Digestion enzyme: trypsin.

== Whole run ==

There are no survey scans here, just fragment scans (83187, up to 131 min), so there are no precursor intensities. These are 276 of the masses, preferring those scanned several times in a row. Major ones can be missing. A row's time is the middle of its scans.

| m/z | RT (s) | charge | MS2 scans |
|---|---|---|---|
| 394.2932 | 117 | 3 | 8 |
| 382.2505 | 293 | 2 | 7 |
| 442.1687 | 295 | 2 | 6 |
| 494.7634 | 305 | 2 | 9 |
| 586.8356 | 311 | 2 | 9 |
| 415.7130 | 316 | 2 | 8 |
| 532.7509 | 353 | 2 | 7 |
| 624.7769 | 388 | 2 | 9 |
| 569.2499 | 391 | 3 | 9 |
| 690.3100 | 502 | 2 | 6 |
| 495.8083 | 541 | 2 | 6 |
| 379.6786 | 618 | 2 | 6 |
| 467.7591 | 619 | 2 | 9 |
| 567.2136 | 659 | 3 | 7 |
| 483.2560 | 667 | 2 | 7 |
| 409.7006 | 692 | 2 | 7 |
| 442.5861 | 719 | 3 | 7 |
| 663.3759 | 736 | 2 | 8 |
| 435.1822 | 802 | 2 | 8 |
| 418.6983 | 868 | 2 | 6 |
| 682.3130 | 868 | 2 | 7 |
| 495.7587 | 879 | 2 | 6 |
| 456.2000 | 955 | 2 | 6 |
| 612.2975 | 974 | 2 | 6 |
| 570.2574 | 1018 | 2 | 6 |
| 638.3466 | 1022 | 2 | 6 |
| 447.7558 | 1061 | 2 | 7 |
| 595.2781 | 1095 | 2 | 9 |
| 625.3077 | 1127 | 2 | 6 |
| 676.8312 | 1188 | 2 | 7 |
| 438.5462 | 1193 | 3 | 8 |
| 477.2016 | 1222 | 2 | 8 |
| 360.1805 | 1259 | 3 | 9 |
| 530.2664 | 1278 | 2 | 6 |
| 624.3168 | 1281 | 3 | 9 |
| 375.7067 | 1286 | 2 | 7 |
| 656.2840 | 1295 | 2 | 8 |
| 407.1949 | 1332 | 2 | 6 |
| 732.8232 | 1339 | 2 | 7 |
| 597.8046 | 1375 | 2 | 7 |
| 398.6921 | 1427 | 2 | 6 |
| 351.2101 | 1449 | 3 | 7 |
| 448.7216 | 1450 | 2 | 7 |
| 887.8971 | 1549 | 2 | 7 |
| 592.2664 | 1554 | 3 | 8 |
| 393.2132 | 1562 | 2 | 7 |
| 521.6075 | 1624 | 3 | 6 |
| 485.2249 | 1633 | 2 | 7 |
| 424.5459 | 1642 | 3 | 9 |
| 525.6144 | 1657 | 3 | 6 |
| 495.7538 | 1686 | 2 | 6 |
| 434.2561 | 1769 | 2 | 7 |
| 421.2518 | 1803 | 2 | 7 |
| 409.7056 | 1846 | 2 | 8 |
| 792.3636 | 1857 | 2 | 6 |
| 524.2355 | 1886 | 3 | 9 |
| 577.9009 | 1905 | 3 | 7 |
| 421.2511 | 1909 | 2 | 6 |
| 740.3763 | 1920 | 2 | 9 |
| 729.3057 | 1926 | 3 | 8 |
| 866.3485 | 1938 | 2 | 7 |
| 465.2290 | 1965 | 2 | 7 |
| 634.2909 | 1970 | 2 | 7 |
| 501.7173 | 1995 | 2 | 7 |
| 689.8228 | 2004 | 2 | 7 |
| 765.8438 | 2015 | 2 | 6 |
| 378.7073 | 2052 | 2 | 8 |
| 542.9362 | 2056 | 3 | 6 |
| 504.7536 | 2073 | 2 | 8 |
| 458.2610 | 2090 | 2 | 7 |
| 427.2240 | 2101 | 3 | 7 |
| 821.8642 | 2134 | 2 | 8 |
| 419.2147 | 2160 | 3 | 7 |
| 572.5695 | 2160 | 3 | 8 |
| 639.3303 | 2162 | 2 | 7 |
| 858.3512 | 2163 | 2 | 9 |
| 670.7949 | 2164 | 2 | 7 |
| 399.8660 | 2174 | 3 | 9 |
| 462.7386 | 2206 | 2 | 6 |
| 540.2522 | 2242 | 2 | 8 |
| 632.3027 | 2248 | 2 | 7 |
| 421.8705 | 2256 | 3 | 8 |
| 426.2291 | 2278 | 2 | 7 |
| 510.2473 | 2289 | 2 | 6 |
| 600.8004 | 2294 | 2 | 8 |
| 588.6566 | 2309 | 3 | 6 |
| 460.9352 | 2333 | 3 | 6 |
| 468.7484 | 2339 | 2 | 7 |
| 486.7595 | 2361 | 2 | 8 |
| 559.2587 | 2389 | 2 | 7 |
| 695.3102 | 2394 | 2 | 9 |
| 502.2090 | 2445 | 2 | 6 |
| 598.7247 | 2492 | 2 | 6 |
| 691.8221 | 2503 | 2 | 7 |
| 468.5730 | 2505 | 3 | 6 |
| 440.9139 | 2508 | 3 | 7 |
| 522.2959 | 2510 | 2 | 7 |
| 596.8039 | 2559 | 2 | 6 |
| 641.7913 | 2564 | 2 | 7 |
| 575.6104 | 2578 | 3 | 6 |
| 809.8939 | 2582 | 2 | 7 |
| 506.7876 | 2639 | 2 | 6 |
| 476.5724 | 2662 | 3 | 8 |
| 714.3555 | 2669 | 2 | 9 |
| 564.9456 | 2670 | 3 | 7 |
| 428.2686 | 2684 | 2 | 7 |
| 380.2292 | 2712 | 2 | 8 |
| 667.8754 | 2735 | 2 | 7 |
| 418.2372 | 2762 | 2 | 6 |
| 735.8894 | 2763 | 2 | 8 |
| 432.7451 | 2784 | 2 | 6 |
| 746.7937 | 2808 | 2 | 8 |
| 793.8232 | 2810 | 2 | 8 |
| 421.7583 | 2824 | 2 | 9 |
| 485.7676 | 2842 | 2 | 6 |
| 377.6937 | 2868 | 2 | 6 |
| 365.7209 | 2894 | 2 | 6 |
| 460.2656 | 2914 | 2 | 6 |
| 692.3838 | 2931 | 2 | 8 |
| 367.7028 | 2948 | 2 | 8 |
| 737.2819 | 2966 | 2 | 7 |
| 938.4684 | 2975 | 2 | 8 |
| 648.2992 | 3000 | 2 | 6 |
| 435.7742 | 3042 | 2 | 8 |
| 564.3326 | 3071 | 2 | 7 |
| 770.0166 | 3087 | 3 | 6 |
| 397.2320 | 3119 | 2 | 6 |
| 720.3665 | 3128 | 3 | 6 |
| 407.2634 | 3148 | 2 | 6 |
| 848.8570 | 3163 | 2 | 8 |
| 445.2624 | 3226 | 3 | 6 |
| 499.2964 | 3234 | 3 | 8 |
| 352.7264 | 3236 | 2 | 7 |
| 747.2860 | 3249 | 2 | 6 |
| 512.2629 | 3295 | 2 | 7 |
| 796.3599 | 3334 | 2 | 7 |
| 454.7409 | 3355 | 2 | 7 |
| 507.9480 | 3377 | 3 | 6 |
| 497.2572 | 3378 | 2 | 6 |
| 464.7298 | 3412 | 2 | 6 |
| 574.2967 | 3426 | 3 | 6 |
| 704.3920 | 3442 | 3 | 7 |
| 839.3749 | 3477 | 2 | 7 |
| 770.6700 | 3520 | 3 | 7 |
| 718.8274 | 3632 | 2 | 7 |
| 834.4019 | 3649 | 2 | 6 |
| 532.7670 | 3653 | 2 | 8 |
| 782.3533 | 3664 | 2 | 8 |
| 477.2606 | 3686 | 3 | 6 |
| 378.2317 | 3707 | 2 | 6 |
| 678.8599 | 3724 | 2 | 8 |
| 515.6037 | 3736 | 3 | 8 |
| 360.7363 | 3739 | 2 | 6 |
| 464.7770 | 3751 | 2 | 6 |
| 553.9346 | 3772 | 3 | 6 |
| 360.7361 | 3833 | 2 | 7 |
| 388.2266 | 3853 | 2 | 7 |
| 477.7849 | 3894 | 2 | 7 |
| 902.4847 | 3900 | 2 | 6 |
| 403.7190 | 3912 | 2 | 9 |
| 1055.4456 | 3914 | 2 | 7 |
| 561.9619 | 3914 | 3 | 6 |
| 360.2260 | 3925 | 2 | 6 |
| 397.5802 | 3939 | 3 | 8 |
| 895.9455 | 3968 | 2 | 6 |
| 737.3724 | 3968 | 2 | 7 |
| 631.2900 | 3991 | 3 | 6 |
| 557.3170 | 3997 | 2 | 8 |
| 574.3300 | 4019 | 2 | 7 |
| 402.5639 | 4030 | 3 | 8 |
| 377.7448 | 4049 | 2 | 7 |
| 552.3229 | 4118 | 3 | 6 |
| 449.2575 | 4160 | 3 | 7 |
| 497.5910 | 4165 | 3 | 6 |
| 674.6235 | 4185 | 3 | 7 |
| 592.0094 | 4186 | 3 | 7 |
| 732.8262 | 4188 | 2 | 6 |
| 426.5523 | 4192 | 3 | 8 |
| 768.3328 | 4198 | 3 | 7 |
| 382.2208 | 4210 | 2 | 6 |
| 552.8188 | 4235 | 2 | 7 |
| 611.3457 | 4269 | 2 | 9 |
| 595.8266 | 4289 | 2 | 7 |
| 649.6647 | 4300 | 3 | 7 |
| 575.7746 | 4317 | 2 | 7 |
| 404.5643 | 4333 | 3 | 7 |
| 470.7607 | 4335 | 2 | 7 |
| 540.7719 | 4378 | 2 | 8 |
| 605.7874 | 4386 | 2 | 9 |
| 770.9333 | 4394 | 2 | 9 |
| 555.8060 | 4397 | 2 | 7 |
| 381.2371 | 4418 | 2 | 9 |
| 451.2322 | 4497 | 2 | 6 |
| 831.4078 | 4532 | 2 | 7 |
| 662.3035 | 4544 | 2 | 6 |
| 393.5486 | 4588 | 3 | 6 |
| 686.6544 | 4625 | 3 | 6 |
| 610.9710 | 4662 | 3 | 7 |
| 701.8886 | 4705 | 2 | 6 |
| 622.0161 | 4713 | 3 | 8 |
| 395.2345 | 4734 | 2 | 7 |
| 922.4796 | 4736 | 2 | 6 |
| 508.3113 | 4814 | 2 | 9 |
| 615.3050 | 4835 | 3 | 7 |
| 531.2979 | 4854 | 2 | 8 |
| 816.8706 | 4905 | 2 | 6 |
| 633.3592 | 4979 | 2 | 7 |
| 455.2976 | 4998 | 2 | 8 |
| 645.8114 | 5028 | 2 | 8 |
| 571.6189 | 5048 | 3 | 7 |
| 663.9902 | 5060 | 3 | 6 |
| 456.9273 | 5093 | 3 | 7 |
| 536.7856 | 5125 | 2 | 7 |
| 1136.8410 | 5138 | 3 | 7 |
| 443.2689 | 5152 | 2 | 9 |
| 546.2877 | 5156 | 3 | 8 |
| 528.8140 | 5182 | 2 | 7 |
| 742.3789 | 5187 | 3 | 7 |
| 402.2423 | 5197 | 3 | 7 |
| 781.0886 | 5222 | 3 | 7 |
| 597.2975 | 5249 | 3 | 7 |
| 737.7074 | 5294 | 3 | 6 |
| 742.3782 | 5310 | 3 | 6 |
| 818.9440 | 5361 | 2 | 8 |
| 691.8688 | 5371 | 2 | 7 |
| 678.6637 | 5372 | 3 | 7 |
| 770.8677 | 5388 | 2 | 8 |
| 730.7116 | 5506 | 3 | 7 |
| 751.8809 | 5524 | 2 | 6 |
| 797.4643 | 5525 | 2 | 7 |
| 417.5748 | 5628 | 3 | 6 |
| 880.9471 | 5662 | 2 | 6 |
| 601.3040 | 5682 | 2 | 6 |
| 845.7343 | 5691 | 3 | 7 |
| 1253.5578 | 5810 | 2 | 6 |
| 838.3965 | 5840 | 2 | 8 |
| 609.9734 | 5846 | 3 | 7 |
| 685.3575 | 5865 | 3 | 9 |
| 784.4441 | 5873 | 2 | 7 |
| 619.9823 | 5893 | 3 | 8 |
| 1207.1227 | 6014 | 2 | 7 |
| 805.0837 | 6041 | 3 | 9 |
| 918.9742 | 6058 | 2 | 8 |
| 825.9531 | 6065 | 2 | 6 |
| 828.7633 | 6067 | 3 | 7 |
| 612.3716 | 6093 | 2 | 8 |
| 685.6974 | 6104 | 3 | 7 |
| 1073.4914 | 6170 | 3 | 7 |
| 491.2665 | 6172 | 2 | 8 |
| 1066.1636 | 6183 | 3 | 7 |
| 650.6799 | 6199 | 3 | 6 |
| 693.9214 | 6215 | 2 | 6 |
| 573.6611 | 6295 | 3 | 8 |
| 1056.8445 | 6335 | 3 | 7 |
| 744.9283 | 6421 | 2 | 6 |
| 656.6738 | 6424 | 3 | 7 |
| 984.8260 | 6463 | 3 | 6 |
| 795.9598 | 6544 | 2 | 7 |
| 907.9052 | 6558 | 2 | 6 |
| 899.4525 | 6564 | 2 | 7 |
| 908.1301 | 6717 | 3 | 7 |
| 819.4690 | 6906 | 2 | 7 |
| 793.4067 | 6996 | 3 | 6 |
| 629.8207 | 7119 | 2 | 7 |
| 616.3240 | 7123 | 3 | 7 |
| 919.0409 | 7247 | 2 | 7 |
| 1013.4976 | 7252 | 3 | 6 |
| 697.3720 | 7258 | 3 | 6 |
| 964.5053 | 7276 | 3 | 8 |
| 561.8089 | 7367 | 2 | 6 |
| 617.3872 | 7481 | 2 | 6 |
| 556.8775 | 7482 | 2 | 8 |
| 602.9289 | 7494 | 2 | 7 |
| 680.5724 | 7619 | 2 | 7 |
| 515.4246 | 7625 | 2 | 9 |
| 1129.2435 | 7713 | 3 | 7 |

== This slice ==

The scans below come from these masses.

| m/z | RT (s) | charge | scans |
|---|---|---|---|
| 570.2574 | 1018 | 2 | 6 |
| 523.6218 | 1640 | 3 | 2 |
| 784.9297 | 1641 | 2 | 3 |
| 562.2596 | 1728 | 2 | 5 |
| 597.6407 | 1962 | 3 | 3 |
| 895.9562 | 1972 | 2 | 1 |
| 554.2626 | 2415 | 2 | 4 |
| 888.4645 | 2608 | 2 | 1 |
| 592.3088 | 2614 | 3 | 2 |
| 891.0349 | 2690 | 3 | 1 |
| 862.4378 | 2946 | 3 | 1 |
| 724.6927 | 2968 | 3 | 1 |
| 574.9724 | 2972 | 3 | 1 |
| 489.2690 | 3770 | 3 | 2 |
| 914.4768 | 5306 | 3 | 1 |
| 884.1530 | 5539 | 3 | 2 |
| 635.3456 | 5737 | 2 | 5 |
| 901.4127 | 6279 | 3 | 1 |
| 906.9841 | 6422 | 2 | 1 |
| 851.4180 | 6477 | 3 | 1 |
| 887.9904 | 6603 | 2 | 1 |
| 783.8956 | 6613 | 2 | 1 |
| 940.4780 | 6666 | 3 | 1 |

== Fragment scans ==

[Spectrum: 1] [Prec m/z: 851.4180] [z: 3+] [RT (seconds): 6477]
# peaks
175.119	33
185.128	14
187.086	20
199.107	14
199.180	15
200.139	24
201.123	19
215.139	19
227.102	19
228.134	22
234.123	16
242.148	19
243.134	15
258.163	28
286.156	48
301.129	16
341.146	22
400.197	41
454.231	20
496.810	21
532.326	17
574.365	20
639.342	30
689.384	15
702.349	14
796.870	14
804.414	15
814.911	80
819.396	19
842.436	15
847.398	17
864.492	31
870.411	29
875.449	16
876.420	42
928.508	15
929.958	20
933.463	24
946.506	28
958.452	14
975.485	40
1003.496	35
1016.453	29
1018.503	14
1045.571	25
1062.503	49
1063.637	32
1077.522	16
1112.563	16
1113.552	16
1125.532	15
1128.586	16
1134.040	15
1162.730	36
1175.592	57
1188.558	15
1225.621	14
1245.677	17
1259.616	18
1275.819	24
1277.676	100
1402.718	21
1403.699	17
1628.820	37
Fragment annotation: {"y1 +R": 175.119, "y5": 574.365, "y6 +D": 689.384, "y7 +D": 804.414, "y8 +E": 933.463, "y9 +E": 1062.503, "y10 +I": 1175.592, "y12 +NI": 1402.718, "y14 +PE": 1628.820, "y14^2": 814.911, "y16^2 +TE": 929.958, "y17^2 +F": 1003.496, "y19^2 +NF": 1134.040, "b2 +VW": 286.156, "b3 +N": 400.197, "y15-18^2": 870.411, "y19-17^2": 1125.532, "a2": 258.163, "int(PEN)": 341.146, "int(PENI)": 454.231}
Putative peptide: VWNFFTEPENIIEEDDGKLTR (high, 99%)

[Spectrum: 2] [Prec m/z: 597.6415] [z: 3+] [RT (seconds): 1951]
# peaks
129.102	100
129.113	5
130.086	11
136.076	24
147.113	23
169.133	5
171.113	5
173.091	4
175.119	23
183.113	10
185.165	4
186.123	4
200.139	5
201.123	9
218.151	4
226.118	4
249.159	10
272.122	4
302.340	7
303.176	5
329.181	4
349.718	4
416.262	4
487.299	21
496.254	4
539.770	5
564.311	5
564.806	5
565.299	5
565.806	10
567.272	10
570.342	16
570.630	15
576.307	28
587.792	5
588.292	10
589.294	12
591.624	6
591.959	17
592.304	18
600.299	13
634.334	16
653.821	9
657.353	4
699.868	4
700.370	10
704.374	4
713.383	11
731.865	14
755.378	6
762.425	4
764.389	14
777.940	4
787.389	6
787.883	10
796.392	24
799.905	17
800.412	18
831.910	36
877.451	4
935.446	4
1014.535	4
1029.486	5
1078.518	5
Fragment annotation: {"y1 +R": 175.119, "y2 +Q": 303.176, "y3 +L": 416.262, "y4 +A": 487.299, "y5 +M(+15.99)": 634.334, "y6 +K": 762.425, "y7 +D": 877.451, "y8^2 +N": 496.254, "y9^2 +S": 539.770, "y11^2 +DL": 653.821, "y13^2 +GV": 731.865, "y14^2 +E": 796.392, "y15^2 +A": 831.910, "b2 +KA": 200.139, "b3 +E": 329.181, "b6 +GVD": 600.299, "b7 +L": 713.383, "b8 +S": 800.412, "b10 +ND": 1029.486, "y9-64": 1014.535, "y13-64^2": 699.868, "y14-64^2": 764.389, "y14-18^2": 787.389, "y14-17^2": 787.883, "y15-64^2": 799.905, "b2-17": 183.113, "prec-64^3": 576.307, "prec-17^3": 591.959, "int(LS)": 201.123, "int(GVD)": 272.122, "R immonium": 129.113}
Putative peptide: KAEGVDLSNDKM(+15.99)ALQR (high, 99%)

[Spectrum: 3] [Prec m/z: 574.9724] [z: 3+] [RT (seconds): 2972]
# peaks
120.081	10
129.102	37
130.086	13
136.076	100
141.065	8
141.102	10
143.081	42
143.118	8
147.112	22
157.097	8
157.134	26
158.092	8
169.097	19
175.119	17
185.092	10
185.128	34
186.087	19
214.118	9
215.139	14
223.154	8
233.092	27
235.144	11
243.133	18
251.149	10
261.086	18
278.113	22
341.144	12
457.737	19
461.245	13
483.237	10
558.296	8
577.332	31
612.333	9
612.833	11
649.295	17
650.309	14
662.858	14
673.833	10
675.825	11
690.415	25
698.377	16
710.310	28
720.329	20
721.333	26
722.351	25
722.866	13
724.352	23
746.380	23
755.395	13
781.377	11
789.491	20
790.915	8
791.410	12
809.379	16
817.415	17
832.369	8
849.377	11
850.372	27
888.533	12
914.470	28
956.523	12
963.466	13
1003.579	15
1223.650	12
Fragment annotation: {"y1 +K": 147.112, "y6": 577.332, "y7 +L": 690.415, "y8 +V": 789.491, "y10 +DV": 1003.579, "y12 +GY": 1223.650, "y12^2": 612.333, "y13^2 +T": 662.858, "y14^2 +A": 698.377, "y15^2 +N": 755.395, "y16^2 +A": 790.915, "b2 +AA": 143.081, "b3 +A": 214.118, "b8": 720.329, "y1-18": 129.102, "y1-17": 130.086, "Y immonium": 136.076, "y12^2 isotope": 612.833, "y16^2 isotope": 791.410}
Putative peptide: AAANATGYDVVLGTGSKK (high, 99%)

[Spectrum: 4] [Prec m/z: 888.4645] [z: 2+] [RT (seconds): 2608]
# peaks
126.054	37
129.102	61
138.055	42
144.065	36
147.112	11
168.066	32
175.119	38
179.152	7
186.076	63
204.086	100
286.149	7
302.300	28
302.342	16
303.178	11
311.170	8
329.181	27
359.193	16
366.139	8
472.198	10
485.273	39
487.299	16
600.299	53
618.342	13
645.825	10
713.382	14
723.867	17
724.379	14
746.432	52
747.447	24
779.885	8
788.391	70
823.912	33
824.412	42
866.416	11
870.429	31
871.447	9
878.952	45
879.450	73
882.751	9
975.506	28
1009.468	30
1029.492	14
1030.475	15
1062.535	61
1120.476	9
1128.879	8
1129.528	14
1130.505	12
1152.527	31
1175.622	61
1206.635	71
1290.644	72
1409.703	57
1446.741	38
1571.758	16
Fragment annotation: {"y1 +R": 175.119, "y2 +Q": 303.178, "y4 +AL": 487.299, "y5 +M": 618.342, "y6 +K": 746.432, "y8 +ND": 975.506, "y9 +S": 1062.535, "y10 +L": 1175.622, "y11 +D": 1290.644, "y11^2": 645.825, "y13 +GV": 1446.741, "y13^2": 723.867, "y14^2 +E": 788.391, "y15^2 +A": 823.912, "b3 +KAE": 329.181, "b5 +GV": 485.273, "b6 +D": 600.299, "b7 +L": 713.382, "b10 +SND": 1029.492, "y2-17": 286.149, "y14-17^2": 779.885, "b3-18": 311.170, "prec-18^2": 878.952, "prec-17^2": 879.450, "y15^2 isotope": 824.412}
Putative peptide: KAEGVDLSNDKMALQR as its M+1 isotope (high, 99%)

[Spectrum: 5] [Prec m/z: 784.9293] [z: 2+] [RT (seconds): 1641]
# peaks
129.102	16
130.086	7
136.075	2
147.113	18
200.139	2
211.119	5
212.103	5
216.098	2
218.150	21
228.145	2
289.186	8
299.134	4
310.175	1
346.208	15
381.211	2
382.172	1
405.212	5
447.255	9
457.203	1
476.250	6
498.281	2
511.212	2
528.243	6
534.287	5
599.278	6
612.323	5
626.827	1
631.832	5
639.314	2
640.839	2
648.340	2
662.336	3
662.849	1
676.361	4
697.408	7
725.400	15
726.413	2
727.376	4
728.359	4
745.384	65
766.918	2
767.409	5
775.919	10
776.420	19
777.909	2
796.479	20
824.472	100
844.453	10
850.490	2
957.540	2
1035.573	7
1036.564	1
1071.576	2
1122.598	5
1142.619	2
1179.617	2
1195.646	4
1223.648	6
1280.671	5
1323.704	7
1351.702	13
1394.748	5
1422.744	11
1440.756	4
Fragment annotation: {"y1 +K": 147.113, "y2 +A": 218.150, "y3 +A": 289.186, "y4 +G": 346.208, "y5 +T": 447.255, "y6 +S": 534.287, "y8 +PN": 745.384, "y9 +V": 844.453, "y10 +I": 957.540, "y11 +N": 1071.576, "y12 +A": 1142.619, "b2 +AR": 228.145, "b6": 498.281, "b7 +N": 612.323, "b8 +I": 725.400, "b9 +V": 824.472, "b11 +PN": 1035.573, "b12 +S": 1122.598, "b13 +T": 1223.648, "b14 +G": 1280.671, "b14^2": 640.839, "b15 +A": 1351.702, "b15^2": 676.361, "b16 +A": 1422.744, "y1-18": 129.102, "y1-17": 130.086, "y2-18": 200.139, "y8-18": 727.376, "y8-17": 728.359, "y13-18": 1195.646, "y14-18^2": 626.827, "y15-18": 1323.704, "y15-17^2": 662.849, "b2-17": 211.119, "b14-18^2": 631.832, "a8": 697.408, "a9": 796.479, "a16": 1394.748, "prec-18^2": 775.919, "prec-17^2": 776.420, "int(PN)": 212.103, "int(PNS)": 299.134, "int(PNSTG)": 457.203, "int(PNSTGA)": 528.243}
Putative peptide: ARAGAANIVPNSTGAAK (high, 99%)

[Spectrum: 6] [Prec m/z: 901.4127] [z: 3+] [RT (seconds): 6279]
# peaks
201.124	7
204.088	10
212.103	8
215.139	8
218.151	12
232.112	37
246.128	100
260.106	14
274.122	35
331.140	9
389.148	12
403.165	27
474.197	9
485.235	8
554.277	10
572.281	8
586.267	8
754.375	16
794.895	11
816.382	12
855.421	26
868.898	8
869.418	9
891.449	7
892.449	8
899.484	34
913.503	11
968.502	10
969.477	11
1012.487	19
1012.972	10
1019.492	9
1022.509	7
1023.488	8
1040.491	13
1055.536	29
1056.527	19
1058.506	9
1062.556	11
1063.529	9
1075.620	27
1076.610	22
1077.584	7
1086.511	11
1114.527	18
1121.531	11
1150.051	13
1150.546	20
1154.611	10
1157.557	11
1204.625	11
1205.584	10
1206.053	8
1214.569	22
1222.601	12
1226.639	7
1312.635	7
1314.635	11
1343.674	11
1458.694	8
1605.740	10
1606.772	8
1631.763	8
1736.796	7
Fragment annotation: {"y2 +AK": 218.151, "y8": 899.484, "y9 +Y": 1062.556, "y12 +GSH": 1343.674, "y13 +D": 1458.694, "y14 +F": 1605.740, "y15 +M": 1736.796, "y15^2": 868.898, "y18^2 +TSI": 1019.492, "y20^2 +GF": 1121.531, "b2 +C(+57.02)V": 260.106, "b3 +E": 389.148, "y2-17": 201.124, "a2": 232.112}
Putative peptide: C(+57.02)VEAGFTSIMFDGSHYPIEENVAK as its M+1 isotope (fairly high, 90%)

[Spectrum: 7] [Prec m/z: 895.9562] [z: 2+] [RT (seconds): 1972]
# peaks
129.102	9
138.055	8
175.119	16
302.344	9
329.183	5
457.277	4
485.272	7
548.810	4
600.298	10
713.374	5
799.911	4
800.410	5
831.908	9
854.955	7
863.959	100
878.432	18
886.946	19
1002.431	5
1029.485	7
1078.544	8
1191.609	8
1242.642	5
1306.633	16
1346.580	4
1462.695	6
The same neutral mass as scan 2, in a different charge state and at about the same time. Recurring here: that scan's b3, b6, b7, b8, b10, y1 and y15^2.
Fragment annotation: {"y1 +R": 175.119, "y9": 1078.544, "y10 +L": 1191.609, "y11 +D": 1306.633, "y15^2": 831.908, "b3 +KAE": 329.183, "b5 +GV": 485.272, "b6 +D": 600.298, "b7 +L": 713.374, "b8 +S": 800.410, "b10 +ND": 1029.485, "y11-64": 1242.642, "b15-18^2": 799.911, "a5": 457.277, "prec-64^2": 863.959, "prec-18^2": 886.946}
Putative peptide: KAEGVDLSNDKM(+15.99)ALQR (high, 99%)

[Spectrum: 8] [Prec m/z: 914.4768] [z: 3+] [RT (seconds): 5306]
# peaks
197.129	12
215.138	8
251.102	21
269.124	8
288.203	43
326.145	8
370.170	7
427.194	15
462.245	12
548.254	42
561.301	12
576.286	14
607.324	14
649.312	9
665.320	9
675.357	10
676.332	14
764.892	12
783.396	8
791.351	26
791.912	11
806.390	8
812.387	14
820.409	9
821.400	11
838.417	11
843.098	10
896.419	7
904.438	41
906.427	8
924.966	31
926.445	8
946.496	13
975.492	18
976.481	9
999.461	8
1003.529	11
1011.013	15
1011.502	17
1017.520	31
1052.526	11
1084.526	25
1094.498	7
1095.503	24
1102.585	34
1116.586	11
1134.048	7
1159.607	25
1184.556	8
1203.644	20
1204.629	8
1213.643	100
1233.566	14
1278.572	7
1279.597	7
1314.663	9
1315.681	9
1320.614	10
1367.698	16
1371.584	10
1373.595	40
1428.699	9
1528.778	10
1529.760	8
Fragment annotation: {"y2 +IR": 288.203, "y5 +SAD": 561.301, "y6 +D": 676.332, "y7 +D": 791.351, "y8 +I": 904.438, "y9 +I": 1017.520, "y10 +V": 1116.586, "y11 +P": 1213.643, "y11^2": 607.324, "y15^2": 791.912, "y16^2 +G": 820.409, "b7": 665.320, "b10 +PAL": 946.496, "b11 +G": 1003.529, "b12 +V": 1102.585, "b13 +G": 1159.607, "b17": 1528.778, "b17^2": 764.892, "y15-17^2": 783.396, "int(PV)": 197.129, "int(YS)": 251.102, "int(PGN)": 269.124, "int(GPGN)": 326.145, "int(PGNT)": 370.170}
Putative peptide: AAYSSGKPALGVGPGNTPVIIDDSADIR (fairly high, 90%)

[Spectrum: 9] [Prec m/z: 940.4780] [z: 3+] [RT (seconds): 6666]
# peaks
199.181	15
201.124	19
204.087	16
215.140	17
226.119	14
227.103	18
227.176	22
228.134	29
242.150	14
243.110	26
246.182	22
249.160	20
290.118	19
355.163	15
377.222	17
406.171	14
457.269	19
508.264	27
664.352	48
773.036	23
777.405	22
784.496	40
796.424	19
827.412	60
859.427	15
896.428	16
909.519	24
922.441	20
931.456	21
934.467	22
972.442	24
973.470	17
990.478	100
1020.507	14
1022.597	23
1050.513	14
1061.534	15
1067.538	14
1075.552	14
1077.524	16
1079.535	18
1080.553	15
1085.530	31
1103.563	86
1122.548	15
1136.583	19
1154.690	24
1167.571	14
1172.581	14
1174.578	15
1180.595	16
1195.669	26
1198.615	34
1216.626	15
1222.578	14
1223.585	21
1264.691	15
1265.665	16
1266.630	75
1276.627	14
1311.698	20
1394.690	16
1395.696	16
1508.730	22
Fragment annotation: no assignments
Putative peptide: unidentified

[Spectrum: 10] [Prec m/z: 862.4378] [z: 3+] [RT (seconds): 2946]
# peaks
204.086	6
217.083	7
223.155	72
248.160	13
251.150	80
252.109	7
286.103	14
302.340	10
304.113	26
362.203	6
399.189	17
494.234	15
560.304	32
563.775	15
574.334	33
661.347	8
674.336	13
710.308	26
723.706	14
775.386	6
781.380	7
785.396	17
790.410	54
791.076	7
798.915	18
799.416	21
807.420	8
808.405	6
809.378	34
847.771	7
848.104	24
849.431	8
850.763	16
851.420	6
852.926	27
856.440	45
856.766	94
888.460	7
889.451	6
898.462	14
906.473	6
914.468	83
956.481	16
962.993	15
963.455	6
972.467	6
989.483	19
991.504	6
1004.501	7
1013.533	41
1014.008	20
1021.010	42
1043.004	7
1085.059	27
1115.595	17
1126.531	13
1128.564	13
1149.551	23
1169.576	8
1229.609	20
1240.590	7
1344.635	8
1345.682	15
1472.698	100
Fragment annotation: {"y2 +TK": 248.160, "y3 +N": 362.203, "y5 +PT": 560.304, "y6 +T": 661.347, "y9 +QAE": 989.483, "y10^2 +H": 563.775, "y11 +N": 1240.590, "y15^2": 849.431, "y17^2 +TI": 956.481, "y18^2 +E": 1021.010, "y19^2 +K": 1085.059, "b2 +TD": 217.083, "b3 +S": 304.113, "b6 +IKE": 674.336, "b7 +T": 775.386, "b8 +I": 888.460, "b14^2": 798.915, "b16^2 +QA": 898.462, "b17^2 +E": 962.993, "b21^2": 1169.576, "y9-17": 972.467, "b3-18": 286.103, "b4-18": 399.189, "b10-17": 1128.564, "b11-17": 1229.609, "b14-17^2": 790.410, "b16-18^2": 889.451, "b18-18^2": 1004.501, "prec-18^3": 856.440, "prec-17^3": 856.766, "int(NH)": 252.109, "b14^2 isotope": 799.416}
Putative peptide: TDSIKETIKETVNHQAETPTNTK (high, 99%)

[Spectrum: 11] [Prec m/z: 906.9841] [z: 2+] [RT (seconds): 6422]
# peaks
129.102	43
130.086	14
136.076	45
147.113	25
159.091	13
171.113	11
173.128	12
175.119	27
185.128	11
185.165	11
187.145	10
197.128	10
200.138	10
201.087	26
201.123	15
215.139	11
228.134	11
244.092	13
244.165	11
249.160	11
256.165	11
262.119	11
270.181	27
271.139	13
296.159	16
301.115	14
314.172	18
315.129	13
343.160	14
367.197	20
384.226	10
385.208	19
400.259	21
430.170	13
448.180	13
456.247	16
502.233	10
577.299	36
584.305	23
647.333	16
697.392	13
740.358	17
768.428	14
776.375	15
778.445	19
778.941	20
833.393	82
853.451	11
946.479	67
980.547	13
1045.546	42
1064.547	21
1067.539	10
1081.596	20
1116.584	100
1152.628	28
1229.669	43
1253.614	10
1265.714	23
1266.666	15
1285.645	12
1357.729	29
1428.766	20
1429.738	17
Fragment annotation: {"y1 +R": 175.119, "y5": 647.333, "y6 +E": 776.375, "y7 +G": 833.393, "y8 +I": 946.479, "y9 +V": 1045.546, "y10 +A": 1116.584, "y11 +I": 1229.669, "y12 +Q": 1357.729, "y13 +A": 1428.766, "b2 +EA": 201.087, "b3 +L": 314.172, "b4 +A": 385.208, "b5 +A": 456.247, "b6 +Q": 584.305, "b7 +I": 697.392, "b8 +A": 768.428, "b3-18": 296.159, "b4-18": 367.197, "int(AV)": 171.113, "int(AL)": 185.128, "int(NI-28)": 200.138, "int(NI)": 228.134, "int(EN)": 244.092, "int(ALA)": 256.165, "int(VIG)": 270.181, "int(AAQ)": 271.139, "int(GEN)": 301.115, "int(LAAQ)": 384.226}
Putative peptide: EALAAQIAVIGENMNIR (high, 99%)

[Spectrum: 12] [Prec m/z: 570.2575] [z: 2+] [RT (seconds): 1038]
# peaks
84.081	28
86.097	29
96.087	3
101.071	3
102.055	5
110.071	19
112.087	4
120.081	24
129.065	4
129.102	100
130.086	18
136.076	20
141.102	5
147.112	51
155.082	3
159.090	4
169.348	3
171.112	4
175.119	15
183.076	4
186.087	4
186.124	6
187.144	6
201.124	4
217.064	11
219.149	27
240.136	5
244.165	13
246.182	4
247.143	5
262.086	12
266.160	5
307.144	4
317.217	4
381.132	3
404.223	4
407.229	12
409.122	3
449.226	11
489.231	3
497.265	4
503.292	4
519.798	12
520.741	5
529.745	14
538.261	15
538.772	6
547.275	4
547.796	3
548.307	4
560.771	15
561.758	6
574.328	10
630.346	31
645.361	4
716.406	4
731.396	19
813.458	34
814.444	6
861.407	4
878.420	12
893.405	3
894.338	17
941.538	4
Fragment annotation: {"y1 +K": 147.112, "y2 +V": 246.182, "y3 +A": 317.217, "y6 +PSE": 630.346, "y7 +T": 731.396, "y8 +M(+15.99)": 878.420, "b2 +M(+15.99)N": 262.086, "b3 +M(+15.99)": 409.122, "b8": 894.338, "y1-18": 129.102, "y1-17": 130.086, "y8-17": 861.407, "a3": 381.132, "prec-64^2": 538.261, "K-17 immonium": 84.081, "E immonium": 102.055}
Putative peptide: M(+15.99)NM(+15.99)TPSEAVK (high, 99%)

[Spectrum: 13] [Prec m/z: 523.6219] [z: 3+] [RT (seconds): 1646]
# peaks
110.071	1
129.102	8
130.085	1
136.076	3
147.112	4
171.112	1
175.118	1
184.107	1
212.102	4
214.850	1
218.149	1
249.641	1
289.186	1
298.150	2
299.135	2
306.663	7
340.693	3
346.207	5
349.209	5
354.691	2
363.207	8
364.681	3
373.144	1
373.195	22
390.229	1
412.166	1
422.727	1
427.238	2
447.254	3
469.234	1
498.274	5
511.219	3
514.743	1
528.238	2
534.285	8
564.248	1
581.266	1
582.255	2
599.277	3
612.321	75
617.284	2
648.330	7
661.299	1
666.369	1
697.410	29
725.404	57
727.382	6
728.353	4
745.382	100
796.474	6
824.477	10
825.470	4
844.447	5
Same neutral mass as scan 5, in a different charge state and at about the same time. Shared peaks include that scan's y1, y2, y3, y4, y5, y6, y8 and y9.
Fragment annotation: {"y1 +K": 147.112, "y2 +A": 218.149, "y3 +A": 289.186, "y4 +G": 346.207, "y5 +T": 447.254, "y6 +S": 534.285, "y7 +N": 648.330, "y8 +P": 745.382, "y8^2": 373.195, "y9 +V": 844.447, "y9^2": 422.727, "b5": 427.238, "b6 +A": 498.274, "b6^2": 249.641, "b7 +N": 612.321, "b7^2": 306.663, "b8 +I": 725.404, "b8^2": 363.207, "b9 +V": 824.477, "y1-18": 129.102, "y1-17": 130.085, "y8-17": 728.353, "y8-17^2": 364.681, "b7-17^2": 298.150, "b8-17^2": 354.691, "a8": 697.410, "a9": 796.474, "int(PN-28)": 184.107, "int(PN)": 212.102, "int(PNS)": 299.135, "int(PNSTGA)": 528.238}
Putative peptide: ARAGAANIVPNSTGAAK (high, 99%)

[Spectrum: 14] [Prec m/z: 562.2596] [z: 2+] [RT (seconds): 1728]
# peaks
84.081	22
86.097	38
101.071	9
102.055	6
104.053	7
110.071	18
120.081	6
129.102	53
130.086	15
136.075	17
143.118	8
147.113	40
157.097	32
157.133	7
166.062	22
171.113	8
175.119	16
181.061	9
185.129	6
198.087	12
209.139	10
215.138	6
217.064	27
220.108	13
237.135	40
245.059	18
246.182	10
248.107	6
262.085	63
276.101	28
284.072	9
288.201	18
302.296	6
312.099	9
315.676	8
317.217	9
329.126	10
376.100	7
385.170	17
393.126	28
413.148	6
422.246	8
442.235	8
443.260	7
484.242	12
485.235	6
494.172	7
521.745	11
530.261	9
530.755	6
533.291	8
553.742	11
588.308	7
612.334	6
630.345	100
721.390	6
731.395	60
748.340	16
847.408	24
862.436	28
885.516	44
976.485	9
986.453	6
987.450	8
Relative to scan 12, this peptide measures about 16.00 Da lighter. The peaks in common include scan 12's b2, y1, y2, y3, y6 and y7. Shifted by that mass: scan 12's b3 to 393.126, y8 to 862.436.
Fragment annotation: {"y1 +K": 147.113, "y2 +V": 246.182, "y3 +A": 317.217, "y5 +SE": 533.291, "y6 +P": 630.345, "y6^2": 315.676, "y7 +T": 731.395, "y8 +M": 862.436, "y9 +N": 976.485, "b2 +M(+15.99)N": 262.085, "b3 +M": 393.126, "b4 +T": 494.172, "y1-18": 129.102, "y1-17": 130.086, "y6-18": 612.334, "b2-64": 198.087, "b2-17": 245.059, "b3-64": 329.126, "b3-17": 376.100, "prec-64^2": 530.261, "prec-17^2": 553.742, "int(PSEA)": 385.170, "int(PSEAV)": 484.242, "K-17 immonium": 84.081, "E immonium": 102.055, "M immonium": 104.053}
Putative peptide: M(+15.99)NMTPSEAVK (high, 99%)

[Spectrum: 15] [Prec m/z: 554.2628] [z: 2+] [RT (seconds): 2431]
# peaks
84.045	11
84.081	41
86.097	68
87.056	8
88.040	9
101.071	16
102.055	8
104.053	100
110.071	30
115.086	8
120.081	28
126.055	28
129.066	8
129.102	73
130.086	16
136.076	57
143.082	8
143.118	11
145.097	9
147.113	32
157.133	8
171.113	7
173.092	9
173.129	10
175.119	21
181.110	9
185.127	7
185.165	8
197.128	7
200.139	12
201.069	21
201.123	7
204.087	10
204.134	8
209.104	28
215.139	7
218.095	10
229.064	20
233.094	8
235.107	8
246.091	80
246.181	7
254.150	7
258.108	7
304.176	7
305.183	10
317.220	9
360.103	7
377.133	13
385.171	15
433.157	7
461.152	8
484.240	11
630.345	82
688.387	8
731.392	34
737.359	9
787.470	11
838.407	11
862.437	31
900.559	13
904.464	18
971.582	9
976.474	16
Against scan 14, this peptide measures about 15.99 Da lighter. Recurring here: scan 14's y1, y2, y3, y6, y7, y8 and y9. Shifted by that mass: that scan's b2 to 246.091, b3 to 377.133.
Fragment annotation: {"y1 +K": 147.113, "y2 +V": 246.181, "y3 +A": 317.220, "y6 +PSE": 630.345, "y7 +T": 731.392, "y8 +M": 862.437, "y9 +N": 976.474, "b2 +MN": 246.091, "b3 +M": 377.133, "y1-18": 129.102, "y1-17": 130.086, "b2-17": 229.064, "b3-17": 360.103, "b4-17": 461.152, "a2": 218.095, "int(PSEA)": 385.171, "int(PSEAV)": 484.240, "E-18 immonium": 84.045, "K-17 immonium": 84.081, "N immonium": 87.056, "E immonium": 102.055, "M immonium": 104.053}
Putative peptide: MNMTPSEAVK (high, 99%)

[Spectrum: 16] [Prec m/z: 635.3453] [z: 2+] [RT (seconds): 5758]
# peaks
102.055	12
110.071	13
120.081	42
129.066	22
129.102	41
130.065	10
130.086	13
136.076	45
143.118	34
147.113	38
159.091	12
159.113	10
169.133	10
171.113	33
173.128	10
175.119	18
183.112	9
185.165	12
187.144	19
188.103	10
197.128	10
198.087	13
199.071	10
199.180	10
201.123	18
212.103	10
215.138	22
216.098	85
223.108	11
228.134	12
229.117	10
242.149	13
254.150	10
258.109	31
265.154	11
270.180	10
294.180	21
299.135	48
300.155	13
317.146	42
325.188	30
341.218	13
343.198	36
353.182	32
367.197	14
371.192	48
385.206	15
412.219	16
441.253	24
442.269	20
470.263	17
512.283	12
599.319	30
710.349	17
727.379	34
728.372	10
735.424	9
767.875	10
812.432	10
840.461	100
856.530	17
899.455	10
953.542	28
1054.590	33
Fragment annotation: {"y1 +K": 147.113, "y2 +F": 294.180, "y3 +F": 441.253, "y4 +A": 512.283, "y5 +S": 599.319, "y6 +Q": 727.379, "y7 +L": 840.461, "y8 +I": 953.542, "y9 +T": 1054.590, "b2 +TN": 216.098, "b3 +T": 317.146, "y1-18": 129.102, "y1-17": 130.086, "y6-17": 710.349, "b2-18": 198.087, "b2-17": 199.071, "b3-18": 299.135, "b4-18": 412.219, "a2": 188.103, "int(TI-28)": 187.144, "int(TI-18)": 197.128, "int(TI)": 215.138, "int(LQ)": 242.149, "int(NTIL)": 442.269, "F immonium": 120.081}
Putative peptide: TNTILQSAFFK (high, 99%)

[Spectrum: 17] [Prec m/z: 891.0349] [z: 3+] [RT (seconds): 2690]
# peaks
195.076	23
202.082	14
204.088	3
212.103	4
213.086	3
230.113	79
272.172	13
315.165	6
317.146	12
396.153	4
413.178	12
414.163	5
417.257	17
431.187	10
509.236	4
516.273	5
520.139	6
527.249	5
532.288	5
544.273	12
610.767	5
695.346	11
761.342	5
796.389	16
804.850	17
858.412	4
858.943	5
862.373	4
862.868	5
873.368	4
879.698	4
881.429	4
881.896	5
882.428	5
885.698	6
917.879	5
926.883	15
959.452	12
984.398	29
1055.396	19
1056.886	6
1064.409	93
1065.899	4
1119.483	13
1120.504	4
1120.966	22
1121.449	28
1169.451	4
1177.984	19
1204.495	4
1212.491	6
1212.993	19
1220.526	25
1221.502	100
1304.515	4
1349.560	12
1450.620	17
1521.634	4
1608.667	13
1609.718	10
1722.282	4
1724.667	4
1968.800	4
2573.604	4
Fragment annotation: {"y3 +RNK": 417.257, "y4 +D": 532.288, "y5 +Y": 695.346, "y6 +T": 796.389, "y7 +Y": 959.452, "y8 +C(+57.02)": 1119.483, "y9 +T": 1220.526, "y9^2": 610.767, "y10 +E": 1349.560, "y11 +T": 1450.620, "y12 +A": 1521.634, "y12^2": 761.342, "y13 +S": 1608.667, "y13^2": 804.850, "y14^2 +D": 862.373, "y15^2 +E": 926.883, "y16^2 +D": 984.398, "y17^2 +C(+57.02)": 1064.409, "y18^2 +I": 1120.966, "y19^2 +N": 1177.984, "y20^2 +S": 1221.502, "b2 +TQ": 230.113, "b3 +S": 317.146, "b4 +N": 431.187, "b5 +I": 544.273, "y15-18^2": 917.879, "y17-18^2": 1055.396, "y19-17^2": 1169.451, "y20-18^2": 1212.491, "y20-17^2": 1212.993, "b2-18": 212.103, "b2-17": 213.086, "b4-18": 413.178, "b4-17": 414.163, "b5-17": 527.249, "b12-18": 1304.515, "a5": 516.273, "int(SN)": 202.082, "int(SNI)": 315.165, "y14^2 isotope": 862.868}
Putative peptide: TQSNIC(+57.02)DEDSATETC(+57.02)YTYDRNK (high, 99%)

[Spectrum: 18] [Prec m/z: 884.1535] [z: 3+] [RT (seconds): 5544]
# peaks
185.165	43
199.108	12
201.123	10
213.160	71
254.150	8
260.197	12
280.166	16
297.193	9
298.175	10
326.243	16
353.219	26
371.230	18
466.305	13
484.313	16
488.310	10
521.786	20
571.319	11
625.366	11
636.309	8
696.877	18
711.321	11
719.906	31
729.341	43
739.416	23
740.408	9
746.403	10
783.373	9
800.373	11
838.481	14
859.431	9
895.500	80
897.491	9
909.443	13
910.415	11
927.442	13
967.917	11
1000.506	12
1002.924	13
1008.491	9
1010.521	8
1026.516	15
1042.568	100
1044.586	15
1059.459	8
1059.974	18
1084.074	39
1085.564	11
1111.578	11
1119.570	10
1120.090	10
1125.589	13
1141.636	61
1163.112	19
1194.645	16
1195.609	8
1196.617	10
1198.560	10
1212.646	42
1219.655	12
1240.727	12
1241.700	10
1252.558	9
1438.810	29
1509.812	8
Fragment annotation: {"y2 +LK": 260.197, "y4 +DI": 488.310, "y5 +H": 625.366, "y6 +N": 739.416, "y7 +V": 838.481, "y8 +G": 895.500, "y9 +F": 1042.568, "y9^2": 521.786, "y10 +V": 1141.636, "y10^2": 571.319, "y13 +PTV": 1438.810, "y13^2": 719.906, "y20^2": 1084.074, "y22^2 +SA": 1163.112, "y23^2 +I": 1219.655, "b2 +VL": 213.160, "b3 +I": 326.243, "b5 +SA": 484.313, "b12": 1212.646, "b15 +PTV": 1509.812, "b5-18": 466.305, "b12-18": 1194.645, "b12-17": 1195.609, "b14-18^2": 696.877, "b15-18^2": 746.403, "a2": 185.165, "int(TP)": 199.108, "int(IS)": 201.123, "int(PTV-18)": 280.166, "int(PAK)": 297.193, "int(PTV)": 298.175, "b12-17 isotope": 1196.617}
Putative peptide: VLISAPAKDDTTPTVVFGVNHDILK (high, 99%)

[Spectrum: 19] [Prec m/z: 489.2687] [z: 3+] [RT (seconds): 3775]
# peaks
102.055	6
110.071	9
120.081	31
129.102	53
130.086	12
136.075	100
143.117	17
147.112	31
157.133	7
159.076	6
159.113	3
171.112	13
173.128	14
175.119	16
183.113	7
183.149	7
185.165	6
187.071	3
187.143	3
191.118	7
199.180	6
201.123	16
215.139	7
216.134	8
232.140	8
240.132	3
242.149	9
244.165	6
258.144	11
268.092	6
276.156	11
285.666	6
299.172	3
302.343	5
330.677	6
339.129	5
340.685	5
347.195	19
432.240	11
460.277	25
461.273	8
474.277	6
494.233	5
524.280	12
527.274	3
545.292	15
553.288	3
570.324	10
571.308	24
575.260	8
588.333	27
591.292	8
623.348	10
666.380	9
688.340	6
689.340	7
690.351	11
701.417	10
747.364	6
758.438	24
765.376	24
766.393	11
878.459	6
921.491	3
Fragment annotation: {"y1 +K": 147.112, "y2 +E": 276.156, "y3 +A": 347.195, "y4 +L": 460.277, "y5 +Q": 588.333, "y6 +L": 701.417, "y7 +G": 758.438, "b2 +SK": 216.134, "b5 +LSE": 545.292, "b7 +YG": 765.376, "b8 +L": 878.459, "y1-18": 129.102, "y1-17": 130.086, "y2-18": 258.144, "y5-18": 570.324, "y5-17": 571.308, "y5-18^2": 285.666, "b7-18": 747.364, "int(GL-28)": 143.117, "int(GL)": 171.112, "int(LS-28)": 173.128, "int(LS-18)": 183.113, "int(LS)": 201.123, "int(LQ)": 242.149, "int(GLQ)": 299.172, "E immonium": 102.055, "Y immonium": 136.075}
Putative peptide: SKLSEYGLQLAEK (high, 99%)

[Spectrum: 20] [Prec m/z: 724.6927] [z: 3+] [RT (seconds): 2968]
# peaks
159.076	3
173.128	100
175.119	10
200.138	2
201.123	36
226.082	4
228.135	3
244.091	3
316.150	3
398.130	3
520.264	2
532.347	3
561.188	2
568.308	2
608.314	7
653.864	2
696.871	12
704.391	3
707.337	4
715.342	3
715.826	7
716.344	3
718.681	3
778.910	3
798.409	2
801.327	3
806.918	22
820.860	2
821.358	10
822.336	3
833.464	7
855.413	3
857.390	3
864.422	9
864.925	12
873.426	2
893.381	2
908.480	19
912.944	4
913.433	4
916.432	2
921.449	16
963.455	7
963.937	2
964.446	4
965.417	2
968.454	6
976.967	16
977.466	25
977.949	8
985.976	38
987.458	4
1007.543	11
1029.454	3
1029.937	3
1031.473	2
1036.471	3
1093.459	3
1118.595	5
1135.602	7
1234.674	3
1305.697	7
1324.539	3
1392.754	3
Fragment annotation: {"y4": 532.347, "y6 +GD": 704.391, "y8 +GF": 908.480, "y9 +V": 1007.543, "y10 +Q": 1135.602, "y10^2": 568.308, "y11 +V": 1234.674, "y12 +A": 1305.697, "y13 +S": 1392.754, "y13^2": 696.871, "y15^2 +GY": 806.918, "y16^2 +D": 864.422, "y17^2 +N": 921.449, "y18^2 +E": 985.976, "b2 +TV": 201.123, "b10": 1036.471, "y7-18": 833.464, "y10-17": 1118.595, "y15-17^2": 798.409, "y16-18^2": 855.413, "y17-17^2": 912.944, "y18-18^2": 976.967, "y18-17^2": 977.466, "a2": 173.128, "prec-17^3": 718.681, "int(SA)": 159.076, "int(VQ-28)": 200.138, "int(EN-18)": 226.082, "int(VQ)": 228.135, "int(EN)": 244.091, "y16^2 isotope": 864.925}
Putative peptide: TVENDGYSAVQVGFGDKKEK as its M+1 isotope (high, 99%)

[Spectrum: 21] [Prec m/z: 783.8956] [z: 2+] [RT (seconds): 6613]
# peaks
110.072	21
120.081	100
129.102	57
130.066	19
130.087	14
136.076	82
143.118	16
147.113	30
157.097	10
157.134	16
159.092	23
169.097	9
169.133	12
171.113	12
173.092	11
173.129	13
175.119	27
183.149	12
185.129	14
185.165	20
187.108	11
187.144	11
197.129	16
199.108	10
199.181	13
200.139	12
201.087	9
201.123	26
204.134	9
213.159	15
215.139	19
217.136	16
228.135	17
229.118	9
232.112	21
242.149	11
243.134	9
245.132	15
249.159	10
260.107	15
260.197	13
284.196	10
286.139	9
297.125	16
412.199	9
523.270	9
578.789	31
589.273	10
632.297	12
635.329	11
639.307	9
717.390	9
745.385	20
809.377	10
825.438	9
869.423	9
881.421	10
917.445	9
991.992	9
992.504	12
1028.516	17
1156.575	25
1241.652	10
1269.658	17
Fragment annotation: {"y2 +MF": 297.125, "b6": 632.297, "b7 +L": 745.385, "b9 +PW": 1028.516, "b10 +Q": 1156.575, "b10^2": 578.789, "b11 +I": 1269.658, "b11^2": 635.329, "y7-17": 917.445, "a7": 717.390, "int(PWQ)": 412.199, "F immonium": 120.081, "W immonium": 159.092}
Putative peptide: ASESTRLPWQIMF as its M+1 isotope (medium, 65%)

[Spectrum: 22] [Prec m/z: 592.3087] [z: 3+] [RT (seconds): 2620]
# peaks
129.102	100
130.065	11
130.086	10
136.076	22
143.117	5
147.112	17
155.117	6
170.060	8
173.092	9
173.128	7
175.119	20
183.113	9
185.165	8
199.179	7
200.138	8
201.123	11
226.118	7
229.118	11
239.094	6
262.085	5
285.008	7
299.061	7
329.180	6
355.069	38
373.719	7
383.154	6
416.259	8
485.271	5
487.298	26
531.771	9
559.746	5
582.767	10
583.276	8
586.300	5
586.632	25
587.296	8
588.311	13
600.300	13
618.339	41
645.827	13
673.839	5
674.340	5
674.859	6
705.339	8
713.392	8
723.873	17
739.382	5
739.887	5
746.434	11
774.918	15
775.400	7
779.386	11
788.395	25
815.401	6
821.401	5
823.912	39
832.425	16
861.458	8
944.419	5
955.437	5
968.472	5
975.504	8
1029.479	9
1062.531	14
Relative to scan 7, the neutral mass is about 15.99 Da lighter. The peaks in common include scan 7's b3, b5, b6, b10 and y1. Moved by the same mass, divided by the ion's charge: scan 7's y9 to 1062.531, y15^2 to 823.912.
Fragment annotation: {"y1 +R": 175.119, "y3 +LQ": 416.259, "y4 +A": 487.298, "y5 +M": 618.339, "y6 +K": 746.434, "y6^2": 373.719, "y7 +D": 861.458, "y8 +N": 975.504, "y9 +S": 1062.531, "y9^2": 531.771, "y10^2 +L": 588.311, "y11^2 +D": 645.827, "y13^2 +GV": 723.873, "y14^2 +E": 788.395, "y15^2 +A": 823.912, "b2 +KA": 200.138, "b3 +E": 329.180, "b5 +GV": 485.271, "b6 +D": 600.300, "b7 +L": 713.392, "b10 +SND": 1029.479, "y14-18^2": 779.386, "y15-17^2": 815.401, "b2-17": 183.113, "b6-17": 583.276, "prec-18^3": 586.300, "prec-17^3": 586.632, "int(LS-28)": 173.128, "int(LS)": 201.123, "int(DL)": 229.118}
Putative peptide: KAEGVDLSNDKMALQR (high, 99%)

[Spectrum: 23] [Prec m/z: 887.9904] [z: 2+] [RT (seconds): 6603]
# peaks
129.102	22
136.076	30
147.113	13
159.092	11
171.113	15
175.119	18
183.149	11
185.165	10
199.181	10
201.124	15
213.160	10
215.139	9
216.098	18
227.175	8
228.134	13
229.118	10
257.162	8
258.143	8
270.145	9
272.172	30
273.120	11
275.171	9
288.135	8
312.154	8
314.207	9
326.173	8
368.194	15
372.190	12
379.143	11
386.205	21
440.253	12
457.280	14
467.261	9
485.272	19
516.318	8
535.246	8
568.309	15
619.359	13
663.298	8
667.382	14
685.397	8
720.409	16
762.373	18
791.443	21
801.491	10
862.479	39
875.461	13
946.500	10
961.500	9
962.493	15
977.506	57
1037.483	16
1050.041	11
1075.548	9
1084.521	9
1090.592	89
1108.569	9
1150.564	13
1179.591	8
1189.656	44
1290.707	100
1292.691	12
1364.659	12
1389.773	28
Fragment annotation: {"y1 +R": 175.119, "y2 +P": 272.172, "y5 +SFL": 619.359, "y6 +T": 720.409, "y7 +A": 791.443, "y8 +A": 862.479, "y9 +D": 977.506, "y10 +L": 1090.592, "y11 +V": 1189.656, "y12 +T": 1290.707, "y13 +V": 1389.773, "b2 +LG": 171.113, "b3 +S": 258.143, "b4 +Q": 386.205, "b5 +V": 485.272, "b4-18": 368.194, "b5-18": 467.261, "b6-18": 568.309, "b7-18": 667.382, "a5": 457.280, "int(VL-28)": 185.165, "int(VT)": 201.124, "int(VL)": 213.160, "int(SQ)": 216.098, "int(QV)": 228.134, "int(LD)": 229.118, "int(GSQ)": 273.120, "int(TVL)": 314.207, "int(GSQV)": 372.190}
Putative peptide: LGSQVTVLDAATSFLPR (high, 99%)

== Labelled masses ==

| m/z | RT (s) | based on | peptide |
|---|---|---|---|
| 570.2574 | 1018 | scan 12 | M(+15.99)NM(+15.99)TPSEAVK |
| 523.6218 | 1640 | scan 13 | ARAGAANIVPNSTGAAK |
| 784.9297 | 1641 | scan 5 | ARAGAANIVPNSTGAAK |
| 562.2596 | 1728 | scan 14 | M(+15.99)NMTPSEAVK |
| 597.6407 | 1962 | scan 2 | KAEGVDLSNDKM(+15.99)ALQR |
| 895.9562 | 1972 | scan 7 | KAEGVDLSNDKM(+15.99)ALQR |
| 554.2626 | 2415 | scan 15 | MNMTPSEAVK |
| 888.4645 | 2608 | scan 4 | KAEGVDLSNDKMALQR as its M+1 isotope |
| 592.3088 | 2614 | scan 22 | KAEGVDLSNDKMALQR |
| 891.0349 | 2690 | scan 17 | TQSNIC(+57.02)DEDSATETC(+57.02)YTYDRNK |
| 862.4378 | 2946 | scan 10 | TDSIKETIKETVNHQAETPTNTK |
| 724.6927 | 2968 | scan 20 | TVENDGYSAVQVGFGDKKEK as its M+1 isotope |
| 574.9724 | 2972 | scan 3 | AAANATGYDVVLGTGSKK |
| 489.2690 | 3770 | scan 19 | SKLSEYGLQLAEK |
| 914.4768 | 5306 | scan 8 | AAYSSGKPALGVGPGNTPVIIDDSADIR |
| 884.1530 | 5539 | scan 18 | VLISAPAKDDTTPTVVFGVNHDILK |
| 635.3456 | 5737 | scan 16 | TNTILQSAFFK |
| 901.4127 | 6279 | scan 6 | C(+57.02)VEAGFTSIMFDGSHYPIEENVAK as its M+1 isotope |
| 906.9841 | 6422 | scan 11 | EALAAQIAVIGENMNIR |
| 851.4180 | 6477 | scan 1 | VWNFFTEPENIIEEDDGKLTR |
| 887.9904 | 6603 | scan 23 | LGSQVTVLDAATSFLPR |
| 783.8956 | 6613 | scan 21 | ASESTRLPWQIMF as its M+1 isotope (uncertain) |
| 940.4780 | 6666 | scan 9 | not assigned |